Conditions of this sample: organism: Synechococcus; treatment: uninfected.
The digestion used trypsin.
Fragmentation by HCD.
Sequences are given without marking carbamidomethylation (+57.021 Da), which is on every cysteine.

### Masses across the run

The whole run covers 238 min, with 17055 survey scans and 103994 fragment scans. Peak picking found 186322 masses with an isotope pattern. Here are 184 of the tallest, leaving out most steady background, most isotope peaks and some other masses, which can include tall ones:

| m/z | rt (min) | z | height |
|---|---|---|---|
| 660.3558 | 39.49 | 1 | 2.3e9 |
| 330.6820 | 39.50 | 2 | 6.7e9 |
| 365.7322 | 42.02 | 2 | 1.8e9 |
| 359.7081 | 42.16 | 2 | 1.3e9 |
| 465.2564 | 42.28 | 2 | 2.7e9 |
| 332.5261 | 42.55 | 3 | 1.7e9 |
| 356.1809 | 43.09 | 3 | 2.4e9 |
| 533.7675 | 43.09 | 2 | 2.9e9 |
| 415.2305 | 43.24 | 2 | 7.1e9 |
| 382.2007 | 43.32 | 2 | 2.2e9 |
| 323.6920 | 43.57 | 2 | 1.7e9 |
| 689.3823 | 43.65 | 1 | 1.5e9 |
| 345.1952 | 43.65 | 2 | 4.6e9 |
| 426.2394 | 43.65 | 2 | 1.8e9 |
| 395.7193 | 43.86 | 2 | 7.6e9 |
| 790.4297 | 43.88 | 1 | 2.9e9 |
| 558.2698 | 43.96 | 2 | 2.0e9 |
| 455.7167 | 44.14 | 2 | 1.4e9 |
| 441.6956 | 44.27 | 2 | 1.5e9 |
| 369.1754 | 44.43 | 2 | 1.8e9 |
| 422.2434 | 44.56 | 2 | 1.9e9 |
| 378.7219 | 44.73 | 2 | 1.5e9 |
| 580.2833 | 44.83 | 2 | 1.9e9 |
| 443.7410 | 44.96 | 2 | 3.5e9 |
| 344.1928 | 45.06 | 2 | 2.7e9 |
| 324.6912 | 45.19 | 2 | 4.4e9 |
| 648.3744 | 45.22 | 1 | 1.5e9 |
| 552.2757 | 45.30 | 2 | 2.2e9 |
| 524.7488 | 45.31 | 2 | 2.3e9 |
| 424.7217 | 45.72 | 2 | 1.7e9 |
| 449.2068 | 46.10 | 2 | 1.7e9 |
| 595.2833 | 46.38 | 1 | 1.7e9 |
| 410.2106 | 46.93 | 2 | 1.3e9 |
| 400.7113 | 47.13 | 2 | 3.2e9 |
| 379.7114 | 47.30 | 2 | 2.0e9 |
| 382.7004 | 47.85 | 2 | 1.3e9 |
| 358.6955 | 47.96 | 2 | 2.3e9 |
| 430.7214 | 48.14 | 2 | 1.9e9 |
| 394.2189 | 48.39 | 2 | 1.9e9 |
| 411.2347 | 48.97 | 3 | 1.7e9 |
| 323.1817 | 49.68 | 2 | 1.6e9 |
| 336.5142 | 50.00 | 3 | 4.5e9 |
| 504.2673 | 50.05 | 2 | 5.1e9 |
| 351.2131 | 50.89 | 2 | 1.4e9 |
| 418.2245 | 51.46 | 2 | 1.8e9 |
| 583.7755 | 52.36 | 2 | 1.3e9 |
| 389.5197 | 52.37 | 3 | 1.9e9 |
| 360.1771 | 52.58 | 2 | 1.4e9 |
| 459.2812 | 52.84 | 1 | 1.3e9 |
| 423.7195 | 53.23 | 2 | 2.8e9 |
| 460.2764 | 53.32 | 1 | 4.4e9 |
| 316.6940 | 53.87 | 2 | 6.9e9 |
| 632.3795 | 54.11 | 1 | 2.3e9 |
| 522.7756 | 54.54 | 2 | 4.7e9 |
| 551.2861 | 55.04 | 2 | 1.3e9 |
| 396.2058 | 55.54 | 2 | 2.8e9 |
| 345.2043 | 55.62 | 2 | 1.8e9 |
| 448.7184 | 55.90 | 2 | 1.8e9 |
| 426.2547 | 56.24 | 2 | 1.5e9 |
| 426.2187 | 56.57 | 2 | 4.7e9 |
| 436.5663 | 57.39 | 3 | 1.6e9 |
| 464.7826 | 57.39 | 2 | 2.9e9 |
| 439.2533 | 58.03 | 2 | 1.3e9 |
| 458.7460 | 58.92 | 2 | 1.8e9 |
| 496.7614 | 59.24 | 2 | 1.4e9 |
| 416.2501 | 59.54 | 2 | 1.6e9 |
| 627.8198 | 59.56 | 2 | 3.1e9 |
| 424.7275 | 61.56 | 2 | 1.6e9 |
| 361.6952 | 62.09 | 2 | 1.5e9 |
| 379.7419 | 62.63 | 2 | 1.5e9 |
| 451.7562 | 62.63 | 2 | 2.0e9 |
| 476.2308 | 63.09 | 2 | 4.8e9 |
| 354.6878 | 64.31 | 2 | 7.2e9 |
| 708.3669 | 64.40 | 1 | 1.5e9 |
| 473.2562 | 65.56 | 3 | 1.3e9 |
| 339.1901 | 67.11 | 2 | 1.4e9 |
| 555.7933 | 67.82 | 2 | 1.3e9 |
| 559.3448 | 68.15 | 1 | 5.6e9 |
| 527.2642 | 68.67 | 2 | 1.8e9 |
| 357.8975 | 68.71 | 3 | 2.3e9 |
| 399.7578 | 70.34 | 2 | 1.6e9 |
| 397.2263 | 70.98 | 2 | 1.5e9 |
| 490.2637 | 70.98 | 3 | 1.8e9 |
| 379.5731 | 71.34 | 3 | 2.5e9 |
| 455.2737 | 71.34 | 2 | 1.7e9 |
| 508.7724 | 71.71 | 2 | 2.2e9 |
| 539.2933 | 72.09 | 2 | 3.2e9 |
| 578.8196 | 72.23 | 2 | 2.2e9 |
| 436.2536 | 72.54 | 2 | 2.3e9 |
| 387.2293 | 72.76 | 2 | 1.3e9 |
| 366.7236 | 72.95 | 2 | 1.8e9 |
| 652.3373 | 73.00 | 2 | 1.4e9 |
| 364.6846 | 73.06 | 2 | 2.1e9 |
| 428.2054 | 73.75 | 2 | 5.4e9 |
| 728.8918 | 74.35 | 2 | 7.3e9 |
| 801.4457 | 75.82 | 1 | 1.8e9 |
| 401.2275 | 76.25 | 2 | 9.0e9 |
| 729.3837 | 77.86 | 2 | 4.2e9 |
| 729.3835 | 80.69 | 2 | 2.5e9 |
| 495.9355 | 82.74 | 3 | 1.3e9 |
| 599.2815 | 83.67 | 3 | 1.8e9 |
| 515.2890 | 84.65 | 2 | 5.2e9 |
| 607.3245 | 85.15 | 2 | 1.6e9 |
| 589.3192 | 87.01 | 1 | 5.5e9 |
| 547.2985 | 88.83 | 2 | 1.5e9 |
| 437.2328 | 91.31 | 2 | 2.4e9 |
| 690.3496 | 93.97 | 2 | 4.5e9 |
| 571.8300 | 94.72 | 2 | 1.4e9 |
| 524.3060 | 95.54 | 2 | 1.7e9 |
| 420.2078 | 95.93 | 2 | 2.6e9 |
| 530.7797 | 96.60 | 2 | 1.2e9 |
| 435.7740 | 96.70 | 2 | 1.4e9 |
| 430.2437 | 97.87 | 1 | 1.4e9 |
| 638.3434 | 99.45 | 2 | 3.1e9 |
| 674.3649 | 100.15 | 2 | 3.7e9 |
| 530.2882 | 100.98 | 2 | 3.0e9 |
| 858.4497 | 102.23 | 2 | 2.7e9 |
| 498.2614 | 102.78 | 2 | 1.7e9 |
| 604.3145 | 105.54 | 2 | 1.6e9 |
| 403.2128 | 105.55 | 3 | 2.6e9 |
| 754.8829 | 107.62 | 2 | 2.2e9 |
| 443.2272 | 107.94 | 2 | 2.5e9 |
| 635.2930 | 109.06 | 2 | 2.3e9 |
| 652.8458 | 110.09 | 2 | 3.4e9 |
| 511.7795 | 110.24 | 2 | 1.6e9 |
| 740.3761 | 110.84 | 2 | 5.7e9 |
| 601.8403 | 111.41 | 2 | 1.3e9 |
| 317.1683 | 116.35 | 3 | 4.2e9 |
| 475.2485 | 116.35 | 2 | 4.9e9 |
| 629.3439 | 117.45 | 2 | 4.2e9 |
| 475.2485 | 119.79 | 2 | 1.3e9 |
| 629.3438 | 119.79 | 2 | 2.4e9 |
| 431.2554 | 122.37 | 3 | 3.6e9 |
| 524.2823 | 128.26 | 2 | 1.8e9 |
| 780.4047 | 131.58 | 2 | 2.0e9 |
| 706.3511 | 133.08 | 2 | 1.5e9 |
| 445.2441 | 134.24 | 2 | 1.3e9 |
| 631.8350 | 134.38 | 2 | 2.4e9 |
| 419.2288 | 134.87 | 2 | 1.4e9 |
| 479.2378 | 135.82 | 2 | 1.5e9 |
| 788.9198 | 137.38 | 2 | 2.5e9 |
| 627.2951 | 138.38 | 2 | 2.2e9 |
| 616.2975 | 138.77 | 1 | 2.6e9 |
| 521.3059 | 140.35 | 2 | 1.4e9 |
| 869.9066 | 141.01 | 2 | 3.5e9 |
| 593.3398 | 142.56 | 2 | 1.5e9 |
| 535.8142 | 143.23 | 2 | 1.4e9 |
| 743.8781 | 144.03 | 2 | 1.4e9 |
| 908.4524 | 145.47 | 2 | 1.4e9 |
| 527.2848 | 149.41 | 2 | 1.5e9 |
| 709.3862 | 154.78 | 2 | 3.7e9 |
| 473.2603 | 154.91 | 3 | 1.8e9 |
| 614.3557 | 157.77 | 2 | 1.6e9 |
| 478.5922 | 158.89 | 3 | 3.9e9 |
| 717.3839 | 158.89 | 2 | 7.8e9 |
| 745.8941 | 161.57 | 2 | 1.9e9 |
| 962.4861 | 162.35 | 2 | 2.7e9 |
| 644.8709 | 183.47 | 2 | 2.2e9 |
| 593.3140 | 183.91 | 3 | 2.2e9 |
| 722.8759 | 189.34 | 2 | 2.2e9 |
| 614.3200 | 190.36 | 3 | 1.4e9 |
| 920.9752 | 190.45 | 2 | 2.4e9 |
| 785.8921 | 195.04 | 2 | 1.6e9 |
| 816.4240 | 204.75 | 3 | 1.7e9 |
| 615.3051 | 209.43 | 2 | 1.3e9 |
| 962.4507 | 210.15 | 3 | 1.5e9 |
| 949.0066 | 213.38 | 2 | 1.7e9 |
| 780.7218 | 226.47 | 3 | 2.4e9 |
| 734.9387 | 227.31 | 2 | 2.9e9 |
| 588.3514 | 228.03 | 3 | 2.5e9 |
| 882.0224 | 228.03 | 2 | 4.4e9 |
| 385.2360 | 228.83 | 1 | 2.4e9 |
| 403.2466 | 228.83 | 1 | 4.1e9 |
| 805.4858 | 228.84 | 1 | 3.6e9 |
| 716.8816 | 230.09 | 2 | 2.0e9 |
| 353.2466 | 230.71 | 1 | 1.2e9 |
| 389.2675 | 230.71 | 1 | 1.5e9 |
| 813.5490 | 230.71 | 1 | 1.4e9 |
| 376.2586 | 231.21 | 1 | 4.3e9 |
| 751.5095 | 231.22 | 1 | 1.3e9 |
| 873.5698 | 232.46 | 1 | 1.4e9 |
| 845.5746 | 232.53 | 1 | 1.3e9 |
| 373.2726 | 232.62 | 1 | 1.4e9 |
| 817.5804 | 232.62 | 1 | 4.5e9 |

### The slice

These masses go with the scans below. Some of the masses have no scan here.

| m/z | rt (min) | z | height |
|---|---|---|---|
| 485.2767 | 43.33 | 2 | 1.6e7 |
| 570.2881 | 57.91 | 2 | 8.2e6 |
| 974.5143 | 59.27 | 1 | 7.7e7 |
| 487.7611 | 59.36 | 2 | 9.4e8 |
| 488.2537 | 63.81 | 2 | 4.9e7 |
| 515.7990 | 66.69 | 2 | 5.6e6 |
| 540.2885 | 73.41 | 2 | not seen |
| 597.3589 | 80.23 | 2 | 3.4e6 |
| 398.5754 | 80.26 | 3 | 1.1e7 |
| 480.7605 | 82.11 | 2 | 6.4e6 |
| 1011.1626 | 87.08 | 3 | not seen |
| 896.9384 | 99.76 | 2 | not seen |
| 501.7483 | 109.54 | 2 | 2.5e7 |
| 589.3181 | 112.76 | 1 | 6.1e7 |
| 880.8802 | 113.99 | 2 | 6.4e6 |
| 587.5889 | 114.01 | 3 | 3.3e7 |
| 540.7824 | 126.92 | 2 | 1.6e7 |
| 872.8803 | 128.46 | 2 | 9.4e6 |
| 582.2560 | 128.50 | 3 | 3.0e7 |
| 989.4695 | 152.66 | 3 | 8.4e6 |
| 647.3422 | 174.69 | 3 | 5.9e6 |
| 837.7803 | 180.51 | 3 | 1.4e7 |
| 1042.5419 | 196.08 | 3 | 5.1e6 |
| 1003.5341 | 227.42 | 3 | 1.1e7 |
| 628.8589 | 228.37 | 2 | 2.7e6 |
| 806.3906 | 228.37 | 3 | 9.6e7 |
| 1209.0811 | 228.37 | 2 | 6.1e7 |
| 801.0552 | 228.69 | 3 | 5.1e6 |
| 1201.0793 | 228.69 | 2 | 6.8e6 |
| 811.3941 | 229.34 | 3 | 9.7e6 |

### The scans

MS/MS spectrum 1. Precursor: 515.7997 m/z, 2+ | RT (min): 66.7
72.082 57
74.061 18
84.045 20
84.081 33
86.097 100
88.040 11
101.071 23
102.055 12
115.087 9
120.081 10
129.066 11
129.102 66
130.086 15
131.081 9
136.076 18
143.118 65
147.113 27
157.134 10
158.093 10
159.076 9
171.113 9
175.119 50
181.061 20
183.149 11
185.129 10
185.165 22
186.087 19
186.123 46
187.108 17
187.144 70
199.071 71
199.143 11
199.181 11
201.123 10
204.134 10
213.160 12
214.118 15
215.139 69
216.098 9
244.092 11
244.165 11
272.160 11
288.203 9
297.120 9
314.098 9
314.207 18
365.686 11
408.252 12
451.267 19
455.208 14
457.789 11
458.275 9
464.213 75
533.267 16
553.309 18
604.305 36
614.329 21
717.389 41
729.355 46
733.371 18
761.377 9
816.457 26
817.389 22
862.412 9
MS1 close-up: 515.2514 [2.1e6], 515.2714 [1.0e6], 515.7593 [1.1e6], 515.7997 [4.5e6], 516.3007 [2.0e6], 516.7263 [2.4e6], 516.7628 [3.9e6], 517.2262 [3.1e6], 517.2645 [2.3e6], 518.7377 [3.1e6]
Matched peaks: 72.082 [V immonium], 74.061 [a1], 84.081 [K-NH3 immonium], 86.097 [L/I immonium], 129.102 [y1-H2O], 130.086 [y1-NH3], 147.113 [y1], 186.123 [y2-H2O], 187.108 [y2-NH3], 187.144 [a2], 204.134 [y2], 215.139 [b2], 216.098 [int ASG], 272.160 [int IAS], 314.207 [b3], 533.267 [y6], 604.305 [y7], 717.389 [y8], 816.457 [y9]
Candidate peptides:
#1 TLVIASGNAGK (0.99)

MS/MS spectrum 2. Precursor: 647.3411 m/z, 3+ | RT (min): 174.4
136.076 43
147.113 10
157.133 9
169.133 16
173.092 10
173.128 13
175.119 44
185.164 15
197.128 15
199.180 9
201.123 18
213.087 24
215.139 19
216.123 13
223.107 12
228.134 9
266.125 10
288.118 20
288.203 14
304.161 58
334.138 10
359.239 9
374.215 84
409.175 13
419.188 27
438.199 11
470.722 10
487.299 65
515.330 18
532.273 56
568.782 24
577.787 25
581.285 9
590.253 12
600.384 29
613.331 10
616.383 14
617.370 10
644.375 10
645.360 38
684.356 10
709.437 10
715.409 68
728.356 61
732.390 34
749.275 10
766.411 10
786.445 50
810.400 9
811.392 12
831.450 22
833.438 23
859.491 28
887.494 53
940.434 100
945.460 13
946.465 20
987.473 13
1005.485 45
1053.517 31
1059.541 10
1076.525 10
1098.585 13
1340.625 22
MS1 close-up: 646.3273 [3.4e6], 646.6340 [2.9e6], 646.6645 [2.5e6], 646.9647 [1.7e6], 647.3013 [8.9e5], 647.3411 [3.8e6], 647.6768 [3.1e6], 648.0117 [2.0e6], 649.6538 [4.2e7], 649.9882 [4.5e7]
Matched peaks: 173.092 [int TA], 175.119 [y1], 197.128 [int IT-H2O], 213.087 [int DP], 215.139 [int IT], 288.118 [int TAD], 374.215 [y4], 470.722 [b8++], 487.299 [y5], 568.782 [b10-H2O++], 577.787 [b10++], 600.384 [y6], 613.331 [b5], 715.409 [y7], 728.356 [b6], 786.445 [y8], 887.494 [y9], 940.434 [b8], 1053.517 [b9], 1098.585 [y11-NH3], 1340.625 [b12]
Candidate peptides:
#1 VRLEDDPDITADLIGAAR (0.99)

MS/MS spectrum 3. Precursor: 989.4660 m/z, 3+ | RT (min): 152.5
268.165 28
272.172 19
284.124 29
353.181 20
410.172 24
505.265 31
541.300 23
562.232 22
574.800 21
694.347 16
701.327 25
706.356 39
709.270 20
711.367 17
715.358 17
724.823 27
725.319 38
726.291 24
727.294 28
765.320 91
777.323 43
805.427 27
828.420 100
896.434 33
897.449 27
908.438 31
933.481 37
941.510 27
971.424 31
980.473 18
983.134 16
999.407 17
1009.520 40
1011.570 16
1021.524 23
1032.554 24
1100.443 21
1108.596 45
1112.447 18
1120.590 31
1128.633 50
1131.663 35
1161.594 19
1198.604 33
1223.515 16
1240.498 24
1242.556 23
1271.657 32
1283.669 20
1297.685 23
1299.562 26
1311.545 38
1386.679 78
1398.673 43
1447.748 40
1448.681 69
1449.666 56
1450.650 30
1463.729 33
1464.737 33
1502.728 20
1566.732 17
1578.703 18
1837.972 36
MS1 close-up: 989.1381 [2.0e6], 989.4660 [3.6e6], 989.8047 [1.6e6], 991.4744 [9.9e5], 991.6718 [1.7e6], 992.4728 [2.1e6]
Matched peaks: no ion series assigned
Candidate peptides: unknown

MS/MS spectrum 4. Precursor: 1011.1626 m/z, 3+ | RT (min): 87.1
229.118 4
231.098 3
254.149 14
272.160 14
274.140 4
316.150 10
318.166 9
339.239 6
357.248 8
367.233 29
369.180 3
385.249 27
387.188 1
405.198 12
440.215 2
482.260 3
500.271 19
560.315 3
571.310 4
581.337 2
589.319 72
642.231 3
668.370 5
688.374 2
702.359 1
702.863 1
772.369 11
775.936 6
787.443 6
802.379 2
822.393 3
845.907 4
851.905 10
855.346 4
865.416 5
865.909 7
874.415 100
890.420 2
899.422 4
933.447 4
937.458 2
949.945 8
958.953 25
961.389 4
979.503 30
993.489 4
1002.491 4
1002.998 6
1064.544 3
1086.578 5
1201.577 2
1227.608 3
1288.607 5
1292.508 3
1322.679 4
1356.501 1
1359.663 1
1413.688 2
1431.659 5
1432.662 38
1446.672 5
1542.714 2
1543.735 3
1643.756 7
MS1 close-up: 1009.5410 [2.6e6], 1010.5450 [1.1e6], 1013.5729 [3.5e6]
Matched peaks: 822.393 [y7-H2O], 874.415 [b17-NH3++], 1431.659 [b14]
Candidate peptides:
#1 MDPGYVNAAADLRGSFVVLTNGEHEGRR (0.20)
#2 LSIASADRWSDPM(ox)PTTATTFEEFRQR as its M+2 isotope (0.15)
#3 none of these (0.65)
The evidence is split between these peptides.

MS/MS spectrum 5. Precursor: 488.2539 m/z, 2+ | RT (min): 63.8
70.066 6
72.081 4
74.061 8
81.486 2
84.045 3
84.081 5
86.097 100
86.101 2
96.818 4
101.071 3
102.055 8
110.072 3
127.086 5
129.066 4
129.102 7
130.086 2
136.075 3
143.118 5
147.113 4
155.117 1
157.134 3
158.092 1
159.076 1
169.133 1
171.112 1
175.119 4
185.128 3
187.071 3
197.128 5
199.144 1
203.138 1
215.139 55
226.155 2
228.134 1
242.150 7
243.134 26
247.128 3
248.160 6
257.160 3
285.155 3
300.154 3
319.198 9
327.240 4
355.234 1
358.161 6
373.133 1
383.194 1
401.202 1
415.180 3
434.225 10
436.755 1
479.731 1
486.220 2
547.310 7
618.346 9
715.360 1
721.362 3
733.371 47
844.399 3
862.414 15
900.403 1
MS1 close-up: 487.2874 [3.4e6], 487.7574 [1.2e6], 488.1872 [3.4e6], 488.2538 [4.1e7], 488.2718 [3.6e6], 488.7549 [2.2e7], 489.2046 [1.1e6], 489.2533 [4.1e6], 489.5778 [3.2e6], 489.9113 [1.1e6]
Matched peaks: 74.061 [T immonium], 84.045 [E-H2O immonium], 84.081 [K-NH3 immonium], 86.097 [L/I immonium], 102.055 [E immonium], 129.102 [y1-H2O], 130.086 [y1-NH3], 147.113 [y1], 157.134 [int AI-CO], 159.076 [int DA-CO], 185.128 [int AI], 187.071 [int DA], 215.139 [a2], 243.134 [b2], 248.160 [y2], 300.154 [int DAI], 319.198 [y3], 358.161 [b3], 401.202 [int IN(deam)AT], 415.180 [int DAIN(deam)], 434.225 [y4], 547.310 [y5], 618.346 [y6], 715.360 [y7-H2O], 733.371 [y7], 844.399 [y8-H2O], 862.414 [y8]
Candidate peptides:
#1 LEDAIN(deam)ATK (0.99)

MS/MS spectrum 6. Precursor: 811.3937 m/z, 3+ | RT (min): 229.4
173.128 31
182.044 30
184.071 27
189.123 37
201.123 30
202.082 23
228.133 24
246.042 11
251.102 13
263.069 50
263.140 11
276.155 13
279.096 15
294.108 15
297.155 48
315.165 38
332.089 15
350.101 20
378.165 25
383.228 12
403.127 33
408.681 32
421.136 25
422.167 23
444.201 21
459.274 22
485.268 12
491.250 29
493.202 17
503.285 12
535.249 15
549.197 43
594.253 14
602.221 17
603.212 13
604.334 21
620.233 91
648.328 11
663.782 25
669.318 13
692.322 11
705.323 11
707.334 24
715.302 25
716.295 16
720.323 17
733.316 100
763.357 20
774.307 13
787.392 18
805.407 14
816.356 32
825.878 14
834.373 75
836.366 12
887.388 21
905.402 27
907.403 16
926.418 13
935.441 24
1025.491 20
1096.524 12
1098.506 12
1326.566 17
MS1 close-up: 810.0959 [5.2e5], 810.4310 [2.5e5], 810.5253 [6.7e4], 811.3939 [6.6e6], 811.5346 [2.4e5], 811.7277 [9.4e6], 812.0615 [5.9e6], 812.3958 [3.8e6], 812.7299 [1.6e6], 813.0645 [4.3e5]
Matched peaks: 189.123 [y2], 276.155 [y3], 485.268 [y5-H2O], 503.285 [y5], 1326.566 [b12]
Candidate peptides:
#1 DM(diox)SAQALTAYNQLLDYVINSLG (0.35)
#2 none of these (0.65)

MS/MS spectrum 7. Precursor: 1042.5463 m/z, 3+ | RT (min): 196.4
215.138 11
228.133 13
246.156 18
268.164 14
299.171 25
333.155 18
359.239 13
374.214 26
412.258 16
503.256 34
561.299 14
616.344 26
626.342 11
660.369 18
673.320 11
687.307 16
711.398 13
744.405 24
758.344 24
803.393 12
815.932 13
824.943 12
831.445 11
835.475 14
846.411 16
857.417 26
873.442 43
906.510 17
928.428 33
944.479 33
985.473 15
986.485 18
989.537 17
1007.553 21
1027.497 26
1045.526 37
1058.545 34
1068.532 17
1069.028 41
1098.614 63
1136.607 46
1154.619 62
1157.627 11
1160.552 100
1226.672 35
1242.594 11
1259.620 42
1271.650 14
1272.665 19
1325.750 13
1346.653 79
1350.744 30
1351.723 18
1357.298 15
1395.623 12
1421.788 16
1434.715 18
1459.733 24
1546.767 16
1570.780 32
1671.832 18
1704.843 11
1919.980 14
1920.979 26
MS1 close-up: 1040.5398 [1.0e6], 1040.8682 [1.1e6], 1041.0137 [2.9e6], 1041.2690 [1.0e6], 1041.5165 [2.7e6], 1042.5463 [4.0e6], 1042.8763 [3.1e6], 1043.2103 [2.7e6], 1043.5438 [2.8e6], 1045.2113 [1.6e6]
Matched peaks: 215.138 [int TI], 228.133 [int VAG], 246.156 [y2], 268.164 [int PVA], 374.214 [y3], 503.256 [y4], 616.344 [y5], 626.342 [b12++], 711.398 [b14++], 744.405 [y6], 824.943 [b17-H2O++], 835.475 [b8], 873.442 [y7], 906.510 [b9], 944.479 [y8], 989.537 [b10-H2O], 1007.553 [b10], 1045.526 [y9], 1136.607 [b11-H2O], 1154.619 [b11], 1160.552 [y10], 1242.594 [y11-NH3], 1259.620 [y11], 1346.653 [y12], 1350.744 [b13], 1421.788 [b14], 1459.733 [y13], 1546.767 [y14], 1704.843 [y16]
Candidate peptides:
#1 LIEAGHTIATFPVAGTSLSVDTAEQLEQAR (0.99)

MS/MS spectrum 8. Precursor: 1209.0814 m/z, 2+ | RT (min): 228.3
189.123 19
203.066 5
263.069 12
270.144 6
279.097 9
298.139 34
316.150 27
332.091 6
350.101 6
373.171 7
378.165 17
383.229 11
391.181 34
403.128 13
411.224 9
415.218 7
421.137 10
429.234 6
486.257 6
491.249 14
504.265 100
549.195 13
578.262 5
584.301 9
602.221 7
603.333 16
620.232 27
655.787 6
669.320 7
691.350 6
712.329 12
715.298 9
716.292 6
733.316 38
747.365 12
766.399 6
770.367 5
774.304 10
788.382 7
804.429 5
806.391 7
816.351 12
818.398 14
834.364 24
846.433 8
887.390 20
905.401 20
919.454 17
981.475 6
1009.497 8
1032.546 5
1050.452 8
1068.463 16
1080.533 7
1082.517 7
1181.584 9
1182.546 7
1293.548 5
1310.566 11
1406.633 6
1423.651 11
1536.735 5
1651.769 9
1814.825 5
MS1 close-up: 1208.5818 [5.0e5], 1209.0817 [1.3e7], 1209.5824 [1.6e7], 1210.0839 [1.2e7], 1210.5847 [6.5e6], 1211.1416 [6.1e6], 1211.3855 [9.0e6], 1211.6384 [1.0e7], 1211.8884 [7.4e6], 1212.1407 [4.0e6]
Matched peaks: 189.123 [y2], 203.066 [int N(deam)S], 263.069 [b2], 279.097 [int DY], 298.139 [int IN(deam)S-H2O], 316.150 [int IN(deam)S], 332.091 [b3-H2O], 350.101 [b3], 373.171 [y4-H2O], 378.165 [int DYV], 391.181 [y4], 403.128 [b4-H2O], 415.218 [int VIN(deam)S], 421.137 [b4], 429.234 [int IN(deam)SL], 486.257 [y5-H2O], 491.249 [int LDYV], 504.265 [y5], 549.195 [b5], 602.221 [b6-H2O], 603.333 [y6], 620.232 [b6], 669.320 [b7-CH4SO], 716.292 [b7-NH3], 733.316 [b7], 766.399 [y7], 770.367 [b8-CH4SO], 816.351 [b8-H2O], 834.364 [b8], 887.390 [b9-H2O], 905.401 [b9], 1050.452 [b10-H2O], 1068.463 [b10], 1293.548 [b12-NH3], 1310.566 [b12], 1406.633 [b13-NH3], 1423.651 [b13], 1536.735 [b14], 1651.769 [b15], 1814.825 [b16]
Candidate peptides:
#1 DM(ox)SAQALTAYNQLLDYVIN(deam)SLG (0.98)

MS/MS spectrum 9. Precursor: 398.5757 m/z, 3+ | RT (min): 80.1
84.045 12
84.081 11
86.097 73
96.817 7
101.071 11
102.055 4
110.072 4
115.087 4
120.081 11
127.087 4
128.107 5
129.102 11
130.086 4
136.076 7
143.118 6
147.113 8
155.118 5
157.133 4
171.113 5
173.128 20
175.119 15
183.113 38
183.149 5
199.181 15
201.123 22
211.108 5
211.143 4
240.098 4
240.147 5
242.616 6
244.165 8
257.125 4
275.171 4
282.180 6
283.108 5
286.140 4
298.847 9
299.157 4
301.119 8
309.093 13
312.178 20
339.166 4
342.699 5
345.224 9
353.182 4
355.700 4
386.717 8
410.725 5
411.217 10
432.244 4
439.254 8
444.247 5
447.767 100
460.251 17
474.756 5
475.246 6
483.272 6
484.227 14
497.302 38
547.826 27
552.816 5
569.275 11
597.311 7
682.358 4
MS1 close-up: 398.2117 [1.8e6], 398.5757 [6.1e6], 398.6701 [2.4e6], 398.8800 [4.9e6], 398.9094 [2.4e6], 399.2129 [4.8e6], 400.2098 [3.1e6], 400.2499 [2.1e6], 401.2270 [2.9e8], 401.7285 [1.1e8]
Matched peaks: 84.045 [Q-NH3 immonium], 86.097 [L/I immonium], 101.071 [Q immonium], 173.128 [a2], 175.119 [y1], 183.113 [b2-H2O], 183.149 [int PL-CO], 201.123 [b2], 211.143 [int PL], 282.180 [b3-H2O], 298.847 [y8+++], 342.699 [y6++], 439.254 [y8-NH3++], 447.767 [y8++], 497.302 [y9++], 547.826 [y10++]
Candidate peptides:
#1 VTVPLAQRPGR (0.98)

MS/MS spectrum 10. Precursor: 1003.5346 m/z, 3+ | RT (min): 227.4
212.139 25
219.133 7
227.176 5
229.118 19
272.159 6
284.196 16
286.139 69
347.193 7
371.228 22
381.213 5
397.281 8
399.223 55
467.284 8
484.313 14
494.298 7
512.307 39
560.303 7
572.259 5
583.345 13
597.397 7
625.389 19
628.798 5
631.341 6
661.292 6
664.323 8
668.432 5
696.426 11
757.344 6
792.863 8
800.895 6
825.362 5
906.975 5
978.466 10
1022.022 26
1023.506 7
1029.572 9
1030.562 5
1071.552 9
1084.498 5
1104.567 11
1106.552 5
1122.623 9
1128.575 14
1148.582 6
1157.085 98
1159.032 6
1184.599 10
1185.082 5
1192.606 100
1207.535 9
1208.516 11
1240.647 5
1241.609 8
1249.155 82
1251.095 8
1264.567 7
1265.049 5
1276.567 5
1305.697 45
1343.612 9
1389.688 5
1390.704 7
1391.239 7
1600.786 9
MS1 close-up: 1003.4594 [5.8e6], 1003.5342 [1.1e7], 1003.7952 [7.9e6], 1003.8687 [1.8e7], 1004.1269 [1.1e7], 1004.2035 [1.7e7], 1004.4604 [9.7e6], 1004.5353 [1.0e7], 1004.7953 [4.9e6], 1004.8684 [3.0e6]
Matched peaks: 227.176 [int LL], 229.118 [b2], 284.196 [int LGL], 286.139 [b3], 347.193 [y3], 371.228 [a4], 381.213 [b4-H2O], 397.281 [int LGLL], 399.223 [b4], 484.313 [a5], 494.298 [b5-H2O], 512.307 [b5], 560.303 [y5], 597.397 [a6], 625.389 [b6], 631.341 [y6], 668.432 [a7], 696.426 [b7], 800.895 [y14++], 906.975 [y16++], 1022.022 [y18++], 1029.572 [y9], 1071.552 [y19++], 1128.575 [y20++], 1148.582 [y21-NH3++], 1157.085 [y21++], 1192.606 [y22++], 1240.647 [y23-NH3++], 1249.155 [y23++], 1305.697 [y24++], 1600.786 [y14]
Candidate peptides:
#1 DLGLLLAGNVTELVAQEQDRELANVAEK (0.99)

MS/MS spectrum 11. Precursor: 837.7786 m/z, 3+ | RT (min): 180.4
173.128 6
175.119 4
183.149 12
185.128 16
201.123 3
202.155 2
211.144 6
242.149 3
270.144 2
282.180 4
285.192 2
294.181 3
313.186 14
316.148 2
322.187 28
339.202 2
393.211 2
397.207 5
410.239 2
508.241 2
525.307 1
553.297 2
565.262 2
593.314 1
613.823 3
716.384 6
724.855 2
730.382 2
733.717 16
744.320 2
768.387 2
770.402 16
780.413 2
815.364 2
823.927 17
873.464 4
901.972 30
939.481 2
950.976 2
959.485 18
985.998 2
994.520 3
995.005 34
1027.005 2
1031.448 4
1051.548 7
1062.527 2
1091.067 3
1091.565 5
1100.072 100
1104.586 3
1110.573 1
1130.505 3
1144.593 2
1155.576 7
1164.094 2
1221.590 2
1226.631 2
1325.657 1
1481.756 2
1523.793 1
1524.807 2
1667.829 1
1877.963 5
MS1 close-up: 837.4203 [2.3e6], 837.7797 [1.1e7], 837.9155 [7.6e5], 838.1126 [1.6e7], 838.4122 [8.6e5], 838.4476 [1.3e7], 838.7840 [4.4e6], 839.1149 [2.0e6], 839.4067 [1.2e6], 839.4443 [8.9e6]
Matched peaks: 175.119 [y1], 183.149 [int PI-CO], 185.128 [b2], 211.144 [int PI], 242.149 [int LQ], 282.180 [int PIA], 285.192 [a3], 313.186 [b3], 322.187 [y2], 339.202 [int LQP], 393.211 [b4-NH3], 397.207 [int PIAD], 410.239 [b4], 553.297 [int PIADGV], 593.314 [y4], 716.384 [y12++], 733.717 [y20+++], 780.413 [y13++], 823.927 [y14++], 873.464 [y15++], 901.972 [y16++], 950.976 [y17-NH3++], 959.485 [y17++], 985.998 [y18-H2O++], 995.005 [y18++], 1051.548 [y19++], 1091.067 [y20-H2O++], 1091.565 [y20-NH3++], 1100.072 [y20++], 1164.094 [y21++]
Candidate peptides:
#1 ALQPIADGVSQPVILGETERDFR (0.99)

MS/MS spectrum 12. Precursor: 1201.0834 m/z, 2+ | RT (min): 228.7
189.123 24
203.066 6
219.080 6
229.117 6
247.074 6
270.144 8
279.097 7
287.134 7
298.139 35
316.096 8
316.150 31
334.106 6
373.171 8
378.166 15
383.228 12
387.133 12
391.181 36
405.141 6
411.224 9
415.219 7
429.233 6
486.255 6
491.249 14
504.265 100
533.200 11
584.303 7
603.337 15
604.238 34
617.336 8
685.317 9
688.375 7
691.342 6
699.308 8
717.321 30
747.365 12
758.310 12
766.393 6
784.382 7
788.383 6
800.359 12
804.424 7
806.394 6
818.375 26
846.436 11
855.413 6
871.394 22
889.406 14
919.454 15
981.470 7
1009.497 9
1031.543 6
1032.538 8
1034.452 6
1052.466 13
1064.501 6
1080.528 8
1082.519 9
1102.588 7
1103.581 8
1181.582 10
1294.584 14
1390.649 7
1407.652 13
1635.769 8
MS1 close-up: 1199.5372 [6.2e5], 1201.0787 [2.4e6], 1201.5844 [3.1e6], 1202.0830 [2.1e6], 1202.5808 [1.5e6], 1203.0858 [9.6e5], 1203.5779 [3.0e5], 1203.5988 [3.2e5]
Against scan 8, this peptide measures about 16.00 Da lighter. The peaks in common include scan 8's y2, y4, y5, y6 and y7. Moved by the same mass: scan 8's b2 to 247.074, b3 to 334.106, b4 to 405.141, b5 to 533.200, b6 to 604.238.
Matched peaks: 189.123 [y2], 203.066 [int N(deam)S], 219.080 [a2], 229.117 [int LD], 247.074 [b2], 279.097 [int DY], 287.134 [int SAQ], 298.139 [int IN(deam)S-H2O], 316.096 [b3-H2O], 316.150 [int IN(deam)S], 334.106 [b3], 373.171 [y4-H2O], 378.166 [int DYV], 387.133 [b4-H2O], 391.181 [y4], 405.141 [b4], 415.219 [int VIN(deam)S], 429.233 [int IN(deam)SL], 486.255 [y5-H2O], 491.249 [int LDYV], 504.265 [y5], 533.200 [b5], 603.337 [y6], 604.238 [b6], 699.308 [b7-H2O], 717.321 [b7], 766.393 [y7], 800.359 [b8-H2O], 818.375 [b8], 871.394 [b9-H2O], 889.406 [b9], 1034.452 [b10-H2O], 1052.466 [b10], 1407.652 [b13], 1635.769 [b15]
Candidate peptides:
#1 DMSAQALTAYNQLLDYVIN(deam)SLG (0.98)

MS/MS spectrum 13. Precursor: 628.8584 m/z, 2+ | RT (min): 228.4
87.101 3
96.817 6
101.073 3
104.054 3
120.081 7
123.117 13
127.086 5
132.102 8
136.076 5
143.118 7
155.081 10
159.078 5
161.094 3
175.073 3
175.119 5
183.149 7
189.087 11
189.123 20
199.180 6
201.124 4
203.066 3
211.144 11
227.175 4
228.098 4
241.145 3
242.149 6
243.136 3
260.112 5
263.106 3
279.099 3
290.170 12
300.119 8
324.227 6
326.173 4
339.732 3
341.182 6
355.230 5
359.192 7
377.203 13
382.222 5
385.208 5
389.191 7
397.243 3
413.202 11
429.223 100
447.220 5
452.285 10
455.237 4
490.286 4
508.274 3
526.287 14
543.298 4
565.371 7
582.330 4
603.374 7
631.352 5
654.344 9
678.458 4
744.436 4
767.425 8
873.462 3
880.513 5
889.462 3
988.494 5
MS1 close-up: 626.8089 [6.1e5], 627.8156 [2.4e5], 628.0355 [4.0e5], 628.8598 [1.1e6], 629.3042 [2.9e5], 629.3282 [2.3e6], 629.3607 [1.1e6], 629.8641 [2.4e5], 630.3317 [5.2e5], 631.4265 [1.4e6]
Matched peaks: 132.102 [y1], 175.073 [a2], 189.123 [y2], 203.066 [b2], 290.170 [y3], 300.119 [b3], 324.227 [int PLL], 326.173 [int DPL], 359.192 [y4-H2O], 377.203 [y4], 385.208 [a4], 413.202 [b4], 452.285 [int PLLQ], 490.286 [y5], 508.274 [b5-H2O], 526.287 [b5], 565.371 [int PLLQL], 603.374 [y6], 654.344 [b6], 678.458 [int PLLQLI], 767.425 [b7], 880.513 [b8]
Candidate peptides:
#1 SDPLLQLISTGL (0.99)

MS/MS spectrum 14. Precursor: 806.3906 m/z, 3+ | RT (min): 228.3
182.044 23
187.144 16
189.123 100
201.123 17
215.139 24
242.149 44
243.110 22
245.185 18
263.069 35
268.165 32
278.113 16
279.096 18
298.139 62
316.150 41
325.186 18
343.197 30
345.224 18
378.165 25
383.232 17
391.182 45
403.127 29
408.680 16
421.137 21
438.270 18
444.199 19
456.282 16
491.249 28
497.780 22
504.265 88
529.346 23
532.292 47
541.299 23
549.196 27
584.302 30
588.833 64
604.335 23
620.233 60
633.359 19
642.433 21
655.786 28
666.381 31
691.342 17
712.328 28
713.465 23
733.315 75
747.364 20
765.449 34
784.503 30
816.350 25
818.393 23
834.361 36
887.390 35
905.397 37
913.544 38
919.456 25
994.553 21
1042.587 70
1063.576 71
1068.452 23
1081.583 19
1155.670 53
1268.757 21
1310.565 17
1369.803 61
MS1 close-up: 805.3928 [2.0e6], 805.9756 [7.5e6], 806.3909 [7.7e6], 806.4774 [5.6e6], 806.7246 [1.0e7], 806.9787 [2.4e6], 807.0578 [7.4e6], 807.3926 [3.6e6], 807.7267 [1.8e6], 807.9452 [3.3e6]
The same neutral mass as scan 8, in a different charge state and at about the same time. Recurring here: scan 8's b6, b7, b8, b9, b12, y2, y4 and y5.
Matched peaks: 189.123 [y2], 263.069 [b2], 298.139 [int IN(deam)S-H2O], 316.150 [int IN(deam)S], 378.165 [int DYV], 391.182 [y4], 403.127 [b4-H2O], 421.137 [b4], 491.249 [int LDYV], 504.265 [y5], 549.196 [b5], 620.233 [b6], 733.315 [b7], 816.350 [b8-H2O], 834.361 [b8], 887.390 [b9-H2O], 905.397 [b9], 1310.565 [b12]
Candidate peptides:
#1 DM(ox)SAQALTAYNQLLDYVIN(deam)SLG (0.95)

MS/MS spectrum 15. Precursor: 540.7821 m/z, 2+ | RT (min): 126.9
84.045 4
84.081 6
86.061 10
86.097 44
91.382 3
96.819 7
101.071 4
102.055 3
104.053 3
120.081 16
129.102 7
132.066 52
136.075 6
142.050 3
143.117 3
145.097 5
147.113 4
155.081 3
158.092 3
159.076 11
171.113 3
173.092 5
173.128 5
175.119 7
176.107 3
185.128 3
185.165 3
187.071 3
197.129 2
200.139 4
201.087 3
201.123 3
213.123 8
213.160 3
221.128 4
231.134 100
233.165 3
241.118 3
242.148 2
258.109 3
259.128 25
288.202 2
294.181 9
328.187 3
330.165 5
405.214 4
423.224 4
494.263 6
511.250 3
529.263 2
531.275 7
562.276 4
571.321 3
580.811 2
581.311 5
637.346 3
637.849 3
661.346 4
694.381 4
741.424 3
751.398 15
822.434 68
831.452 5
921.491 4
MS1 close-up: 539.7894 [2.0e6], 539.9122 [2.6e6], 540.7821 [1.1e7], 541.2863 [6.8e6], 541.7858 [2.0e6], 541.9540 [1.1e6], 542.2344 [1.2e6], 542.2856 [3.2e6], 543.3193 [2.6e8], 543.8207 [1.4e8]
Matched peaks: no ion series assigned
Candidate peptides: unidentified

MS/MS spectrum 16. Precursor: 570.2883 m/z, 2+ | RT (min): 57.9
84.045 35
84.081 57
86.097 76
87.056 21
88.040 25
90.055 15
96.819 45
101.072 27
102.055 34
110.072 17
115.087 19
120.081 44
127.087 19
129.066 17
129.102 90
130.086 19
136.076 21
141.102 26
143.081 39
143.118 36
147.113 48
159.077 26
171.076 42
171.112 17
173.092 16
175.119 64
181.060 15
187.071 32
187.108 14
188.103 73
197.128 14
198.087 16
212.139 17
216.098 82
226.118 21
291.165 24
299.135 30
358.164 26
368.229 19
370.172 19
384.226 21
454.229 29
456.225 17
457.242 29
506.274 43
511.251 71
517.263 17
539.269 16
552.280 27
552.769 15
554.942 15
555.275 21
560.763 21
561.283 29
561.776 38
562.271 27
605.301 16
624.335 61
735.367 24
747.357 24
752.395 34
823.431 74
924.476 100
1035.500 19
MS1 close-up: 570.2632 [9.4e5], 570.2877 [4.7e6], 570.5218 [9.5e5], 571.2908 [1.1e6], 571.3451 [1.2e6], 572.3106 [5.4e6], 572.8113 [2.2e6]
Matched peaks: 84.045 [Q-NH3 immonium], 84.081 [K-NH3 immonium], 86.097 [L/I immonium], 87.056 [a1], 101.072 [Q immonium], 129.102 [y1-H2O], 130.086 [y1-NH3], 136.076 [Y immonium], 143.118 [int IG-CO], 147.113 [y1], 171.112 [int IG], 173.092 [int TA], 188.103 [a2], 198.087 [b2-H2O], 216.098 [b2], 291.165 [y3], 299.135 [b3-H2O], 370.172 [b4-H2O], 454.229 [y4], 511.251 [y5], 561.283 [precursor-H2O++], 561.776 [precursor-NH3++], 624.335 [y6], 735.367 [y7-NH3], 752.395 [y7], 823.431 [y8], 924.476 [y9]
Candidate peptides:
#1 NTTAQIGYGSK (0.99)

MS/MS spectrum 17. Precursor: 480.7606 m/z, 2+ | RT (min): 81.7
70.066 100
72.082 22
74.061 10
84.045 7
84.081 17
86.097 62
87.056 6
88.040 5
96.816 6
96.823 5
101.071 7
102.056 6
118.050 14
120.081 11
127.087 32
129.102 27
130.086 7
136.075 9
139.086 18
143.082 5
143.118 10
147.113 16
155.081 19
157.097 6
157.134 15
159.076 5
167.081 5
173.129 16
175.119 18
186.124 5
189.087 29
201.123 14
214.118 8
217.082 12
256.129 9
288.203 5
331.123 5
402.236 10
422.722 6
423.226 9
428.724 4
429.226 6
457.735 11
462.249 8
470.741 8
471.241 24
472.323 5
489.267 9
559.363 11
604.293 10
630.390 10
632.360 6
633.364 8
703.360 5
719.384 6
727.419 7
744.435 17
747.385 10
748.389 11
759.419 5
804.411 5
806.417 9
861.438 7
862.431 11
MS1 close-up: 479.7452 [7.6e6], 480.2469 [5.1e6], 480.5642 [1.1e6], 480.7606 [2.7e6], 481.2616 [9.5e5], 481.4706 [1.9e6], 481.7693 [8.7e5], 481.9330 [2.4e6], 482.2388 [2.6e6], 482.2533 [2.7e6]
Matched peaks: 86.097 [L/I immonium], 143.082 [b2], 175.119 [y1], 186.124 [a3], 214.118 [b3], 288.203 [y2]
Candidate peptides:
#1 AAACWILR (0.25)
#2 none of these (0.75)

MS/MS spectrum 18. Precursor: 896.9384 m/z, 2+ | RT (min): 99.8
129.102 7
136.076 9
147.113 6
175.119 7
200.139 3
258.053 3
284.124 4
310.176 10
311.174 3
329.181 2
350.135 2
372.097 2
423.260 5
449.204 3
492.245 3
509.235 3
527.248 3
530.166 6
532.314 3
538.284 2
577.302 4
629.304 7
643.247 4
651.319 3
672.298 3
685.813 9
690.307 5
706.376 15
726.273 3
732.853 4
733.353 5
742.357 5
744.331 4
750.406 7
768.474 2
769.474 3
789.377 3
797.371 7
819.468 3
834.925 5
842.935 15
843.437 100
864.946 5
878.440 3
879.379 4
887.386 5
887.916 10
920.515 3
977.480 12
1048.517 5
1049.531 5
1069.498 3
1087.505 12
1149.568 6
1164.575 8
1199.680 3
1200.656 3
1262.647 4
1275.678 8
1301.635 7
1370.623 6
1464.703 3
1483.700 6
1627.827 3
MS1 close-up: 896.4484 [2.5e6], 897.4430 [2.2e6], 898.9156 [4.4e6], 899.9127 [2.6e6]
Matched peaks: 129.102 [y1-H2O], 136.076 [Y immonium], 147.113 [y1], 200.139 [b2], 284.124 [int PAD], 310.176 [y2], 311.174 [b3-H2O], 329.181 [b3], 423.260 [y3], 492.245 [b4], 538.284 [y4], 629.304 [b5], 651.319 [y11++], 685.813 [b12++], 706.376 [y6], 732.853 [y12++], 733.353 [b13-H2O++], 742.357 [b13++], 744.331 [b6], 797.371 [y13++], 819.468 [y7], 920.515 [y8], 1069.498 [b9-H2O], 1087.505 [b9], 1164.575 [y10], 1301.635 [y11], 1370.623 [b12], 1464.703 [y12], 1483.700 [b13]
Candidate peptides:
#1 AKEYHDETLPADIYK (0.99)

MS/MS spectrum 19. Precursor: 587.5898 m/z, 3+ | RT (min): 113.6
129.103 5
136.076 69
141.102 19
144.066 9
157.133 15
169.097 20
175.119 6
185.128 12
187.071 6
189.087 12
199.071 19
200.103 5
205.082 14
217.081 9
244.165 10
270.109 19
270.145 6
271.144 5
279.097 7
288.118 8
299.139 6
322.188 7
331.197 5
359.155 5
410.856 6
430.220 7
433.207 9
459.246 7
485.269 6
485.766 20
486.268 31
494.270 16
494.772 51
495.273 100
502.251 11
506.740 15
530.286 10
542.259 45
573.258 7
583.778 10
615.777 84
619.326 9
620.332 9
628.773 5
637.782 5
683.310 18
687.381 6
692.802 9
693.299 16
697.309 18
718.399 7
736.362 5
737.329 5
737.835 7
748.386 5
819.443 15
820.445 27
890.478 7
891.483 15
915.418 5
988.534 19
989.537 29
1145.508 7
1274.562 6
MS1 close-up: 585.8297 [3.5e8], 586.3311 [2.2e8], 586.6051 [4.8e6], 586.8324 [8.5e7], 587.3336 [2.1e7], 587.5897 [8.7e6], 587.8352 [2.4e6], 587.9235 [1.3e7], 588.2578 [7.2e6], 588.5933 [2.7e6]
Matched peaks: 136.076 [Y immonium], 187.071 [y2-H2O], 205.082 [y2], 433.207 [b7++], 502.251 [b4], 506.740 [b8++], 542.259 [b9++], 615.777 [b10++], 697.309 [b11++], 736.362 [b6]
Candidate peptides:
#1 (pyro)-QRPHPHEFAM(ox)YYDA (0.99)

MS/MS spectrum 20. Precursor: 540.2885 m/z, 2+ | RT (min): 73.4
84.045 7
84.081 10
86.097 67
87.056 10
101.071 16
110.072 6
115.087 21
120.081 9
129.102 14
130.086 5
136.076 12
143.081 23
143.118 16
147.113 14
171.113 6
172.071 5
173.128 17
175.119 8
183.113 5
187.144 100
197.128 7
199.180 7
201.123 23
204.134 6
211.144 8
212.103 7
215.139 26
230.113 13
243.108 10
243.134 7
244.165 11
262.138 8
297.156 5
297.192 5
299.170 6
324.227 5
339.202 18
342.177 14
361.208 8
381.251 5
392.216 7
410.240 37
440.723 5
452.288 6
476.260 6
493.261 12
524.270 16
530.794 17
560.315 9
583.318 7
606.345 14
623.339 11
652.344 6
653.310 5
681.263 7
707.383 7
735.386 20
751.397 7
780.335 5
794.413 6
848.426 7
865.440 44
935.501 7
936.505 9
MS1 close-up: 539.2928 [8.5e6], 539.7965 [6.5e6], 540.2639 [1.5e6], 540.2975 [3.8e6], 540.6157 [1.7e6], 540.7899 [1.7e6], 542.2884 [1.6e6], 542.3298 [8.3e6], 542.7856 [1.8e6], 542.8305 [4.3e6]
Matched peaks: 84.045 [Q-NH3 immonium], 84.081 [K-NH3 immonium], 86.097 [L/I immonium], 87.056 [N immonium], 101.071 [Q immonium], 129.102 [y1-H2O], 130.086 [y1-NH3], 136.076 [Y immonium], 147.113 [y1], 187.144 [a2], 197.128 [b2-H2O], 215.139 [b2], 262.138 [y2], 342.177 [int NQV], 361.208 [y3], 524.270 [y4], 623.339 [y5], 751.397 [y6], 865.440 [y7]
Candidate peptides:
#1 TLNQVYVDK (0.99)
Probable second peptide in the scan: AASLEITSTGK, charge 2, m/z 539.29; its peaks: 143.081 [b2], 204.134 [y2], 230.113 [b3], 392.216 [y4], 493.261 [y5], 606.345 [y6], 735.386 [y7], 935.501 [y9]

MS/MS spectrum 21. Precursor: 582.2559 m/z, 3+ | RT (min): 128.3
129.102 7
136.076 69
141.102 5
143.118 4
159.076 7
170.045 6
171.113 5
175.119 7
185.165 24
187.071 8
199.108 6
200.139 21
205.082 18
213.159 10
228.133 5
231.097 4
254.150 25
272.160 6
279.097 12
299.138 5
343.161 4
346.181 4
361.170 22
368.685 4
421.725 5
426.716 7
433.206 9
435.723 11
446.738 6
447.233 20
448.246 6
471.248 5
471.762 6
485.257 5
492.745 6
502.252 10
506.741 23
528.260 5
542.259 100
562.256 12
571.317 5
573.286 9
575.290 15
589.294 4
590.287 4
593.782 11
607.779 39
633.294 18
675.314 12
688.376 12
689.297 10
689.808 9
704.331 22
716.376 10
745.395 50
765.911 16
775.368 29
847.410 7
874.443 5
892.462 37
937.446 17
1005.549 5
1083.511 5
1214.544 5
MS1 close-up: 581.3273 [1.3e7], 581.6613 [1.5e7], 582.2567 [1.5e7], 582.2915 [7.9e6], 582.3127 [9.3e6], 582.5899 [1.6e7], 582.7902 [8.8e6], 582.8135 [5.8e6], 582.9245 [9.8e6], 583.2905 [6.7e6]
Compared with scan 19, this peptide measures about 16.00 Da lighter. Recurring here: scan 19's b4, b7++, b8++, b9++ and y2. Moved by the same mass, divided by the ion's charge: that scan's b10++ to 607.779.
Matched peaks: 136.076 [Y immonium], 187.071 [y2-H2O], 205.082 [y2], 368.685 [b6++], 433.206 [b7++], 502.252 [b4], 506.741 [b8++], 542.259 [b9++], 607.779 [b10++], 1083.511 [b9], 1214.544 [b10]
Candidate peptides:
#1 (pyro)-QRPHPHEFAMYYDA (0.99)

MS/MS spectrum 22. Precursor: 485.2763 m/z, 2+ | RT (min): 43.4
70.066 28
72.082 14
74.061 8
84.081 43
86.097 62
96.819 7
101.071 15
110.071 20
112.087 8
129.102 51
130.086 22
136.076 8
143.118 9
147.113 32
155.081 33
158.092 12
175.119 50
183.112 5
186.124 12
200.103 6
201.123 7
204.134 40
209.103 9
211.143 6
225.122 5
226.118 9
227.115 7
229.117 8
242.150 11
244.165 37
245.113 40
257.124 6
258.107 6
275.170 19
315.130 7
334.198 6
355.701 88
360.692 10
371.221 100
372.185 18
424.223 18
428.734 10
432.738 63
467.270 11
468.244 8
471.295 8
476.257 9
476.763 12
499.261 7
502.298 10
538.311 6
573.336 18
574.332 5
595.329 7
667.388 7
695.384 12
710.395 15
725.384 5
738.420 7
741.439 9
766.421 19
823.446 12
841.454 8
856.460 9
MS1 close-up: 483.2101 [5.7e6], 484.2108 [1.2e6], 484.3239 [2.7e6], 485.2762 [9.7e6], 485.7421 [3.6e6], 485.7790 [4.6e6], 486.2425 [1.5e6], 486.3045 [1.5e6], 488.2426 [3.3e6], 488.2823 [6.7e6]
Matched peaks: 70.066 [P immonium], 72.082 [V immonium], 84.081 [K-NH3 immonium], 86.097 [L/I immonium], 112.087 [R-NH3 immonium], 129.102 [y1-H2O], 130.086 [y1-NH3], 147.113 [y1], 186.124 [y2-H2O], 201.123 [a2], 204.134 [y2], 229.117 [b2], 275.170 [y3], 371.221 [y7++], 428.734 [y8++], 467.270 [int NRPV], 471.295 [y5], 476.763 [precursor-NH3++], 499.261 [b4], 667.388 [a6], 695.384 [b6], 738.420 [a7], 741.439 [y7], 766.421 [b7], 823.446 [b8], 856.460 [y8]
Candidate peptides:
#1 LDNRPVAGK (0.99)

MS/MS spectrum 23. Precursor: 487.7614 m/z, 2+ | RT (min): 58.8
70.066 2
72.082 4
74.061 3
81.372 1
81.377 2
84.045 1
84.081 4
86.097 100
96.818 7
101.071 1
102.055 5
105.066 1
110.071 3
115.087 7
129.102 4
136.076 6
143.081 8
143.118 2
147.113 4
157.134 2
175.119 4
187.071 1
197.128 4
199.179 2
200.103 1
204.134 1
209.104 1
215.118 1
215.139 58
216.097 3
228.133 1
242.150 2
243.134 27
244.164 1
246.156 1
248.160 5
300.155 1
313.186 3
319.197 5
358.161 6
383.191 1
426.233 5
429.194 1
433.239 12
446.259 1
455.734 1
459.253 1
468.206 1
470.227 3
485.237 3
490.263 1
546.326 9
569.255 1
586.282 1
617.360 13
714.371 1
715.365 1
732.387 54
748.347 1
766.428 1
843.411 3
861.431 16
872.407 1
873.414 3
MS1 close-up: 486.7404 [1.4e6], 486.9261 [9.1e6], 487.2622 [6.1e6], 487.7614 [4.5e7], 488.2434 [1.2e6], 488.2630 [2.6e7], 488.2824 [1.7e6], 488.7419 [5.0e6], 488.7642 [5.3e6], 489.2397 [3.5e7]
Compared with scan 5, this peptide measures about 0.99 Da lighter. Recurring here: that scan's b2, b3, y1, y2 and y3. Moved by the same mass: scan 5's y4 to 433.239, y5 to 546.326, y6 to 617.360, y7 to 732.387, y8 to 861.431.
Matched peaks: 74.061 [T immonium], 84.045 [E-H2O immonium], 84.081 [K-NH3 immonium], 86.097 [L/I immonium], 102.055 [E immonium], 129.102 [y1-H2O], 147.113 [y1], 187.071 [int DA], 215.139 [a2], 228.133 [int IN], 243.134 [b2], 248.160 [y2], 300.155 [int DAI], 319.197 [y3], 358.161 [b3], 429.194 [b4], 433.239 [y4], 546.326 [y5], 617.360 [y6], 714.371 [y7-H2O], 715.365 [y7-NH3], 732.387 [y7], 861.431 [y8]
Candidate peptides:
#1 LEDAINATK (0.99)

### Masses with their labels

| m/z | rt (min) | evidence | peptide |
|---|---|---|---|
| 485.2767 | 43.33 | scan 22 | LDNRPVAGK |
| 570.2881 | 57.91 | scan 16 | NTTAQIGYGSK |
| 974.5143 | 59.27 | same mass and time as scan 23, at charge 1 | LEDAINATK |
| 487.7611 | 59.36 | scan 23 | LEDAINATK |
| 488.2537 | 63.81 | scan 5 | LEDAIN(deam)ATK |
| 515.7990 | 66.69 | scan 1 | TLVIASGNAGK |
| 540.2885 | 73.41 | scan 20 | TLNQVYVDK |
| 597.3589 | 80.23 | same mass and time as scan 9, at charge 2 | VTVPLAQRPGR |
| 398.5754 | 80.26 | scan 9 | VTVPLAQRPGR |
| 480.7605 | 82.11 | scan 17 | AAACWILR (only a guess) |
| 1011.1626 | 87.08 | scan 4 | MDPGYVNAAADLRGSFVVLTNGEHEGRR (only a guess) |
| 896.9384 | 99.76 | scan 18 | AKEYHDETLPADIYK |
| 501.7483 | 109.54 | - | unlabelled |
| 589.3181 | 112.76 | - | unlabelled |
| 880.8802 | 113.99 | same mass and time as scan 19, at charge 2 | (pyro)-QRPHPHEFAM(ox)YYDA |
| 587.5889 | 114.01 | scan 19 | (pyro)-QRPHPHEFAM(ox)YYDA |
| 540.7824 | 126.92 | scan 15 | unlabelled |
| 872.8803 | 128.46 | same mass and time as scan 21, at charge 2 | (pyro)-QRPHPHEFAMYYDA |
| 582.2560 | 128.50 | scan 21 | (pyro)-QRPHPHEFAMYYDA |
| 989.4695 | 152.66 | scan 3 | unlabelled |
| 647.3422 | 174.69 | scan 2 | VRLEDDPDITADLIGAAR |
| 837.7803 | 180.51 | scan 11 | ALQPIADGVSQPVILGETERDFR |
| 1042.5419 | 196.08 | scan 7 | LIEAGHTIATFPVAGTSLSVDTAEQLEQAR |
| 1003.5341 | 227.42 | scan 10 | DLGLLLAGNVTELVAQEQDRELANVAEK |
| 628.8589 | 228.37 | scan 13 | SDPLLQLISTGL |
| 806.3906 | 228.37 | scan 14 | DM(ox)SAQALTAYNQLLDYVIN(deam)SLG |
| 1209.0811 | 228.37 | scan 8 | DM(ox)SAQALTAYNQLLDYVIN(deam)SLG |
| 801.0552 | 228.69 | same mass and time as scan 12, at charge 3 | DMSAQALTAYNQLLDYVIN(deam)SLG |
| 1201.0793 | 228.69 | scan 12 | DMSAQALTAYNQLLDYVIN(deam)SLG |
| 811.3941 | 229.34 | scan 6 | DM(diox)SAQALTAYNQLLDYVINSLG (only a guess) |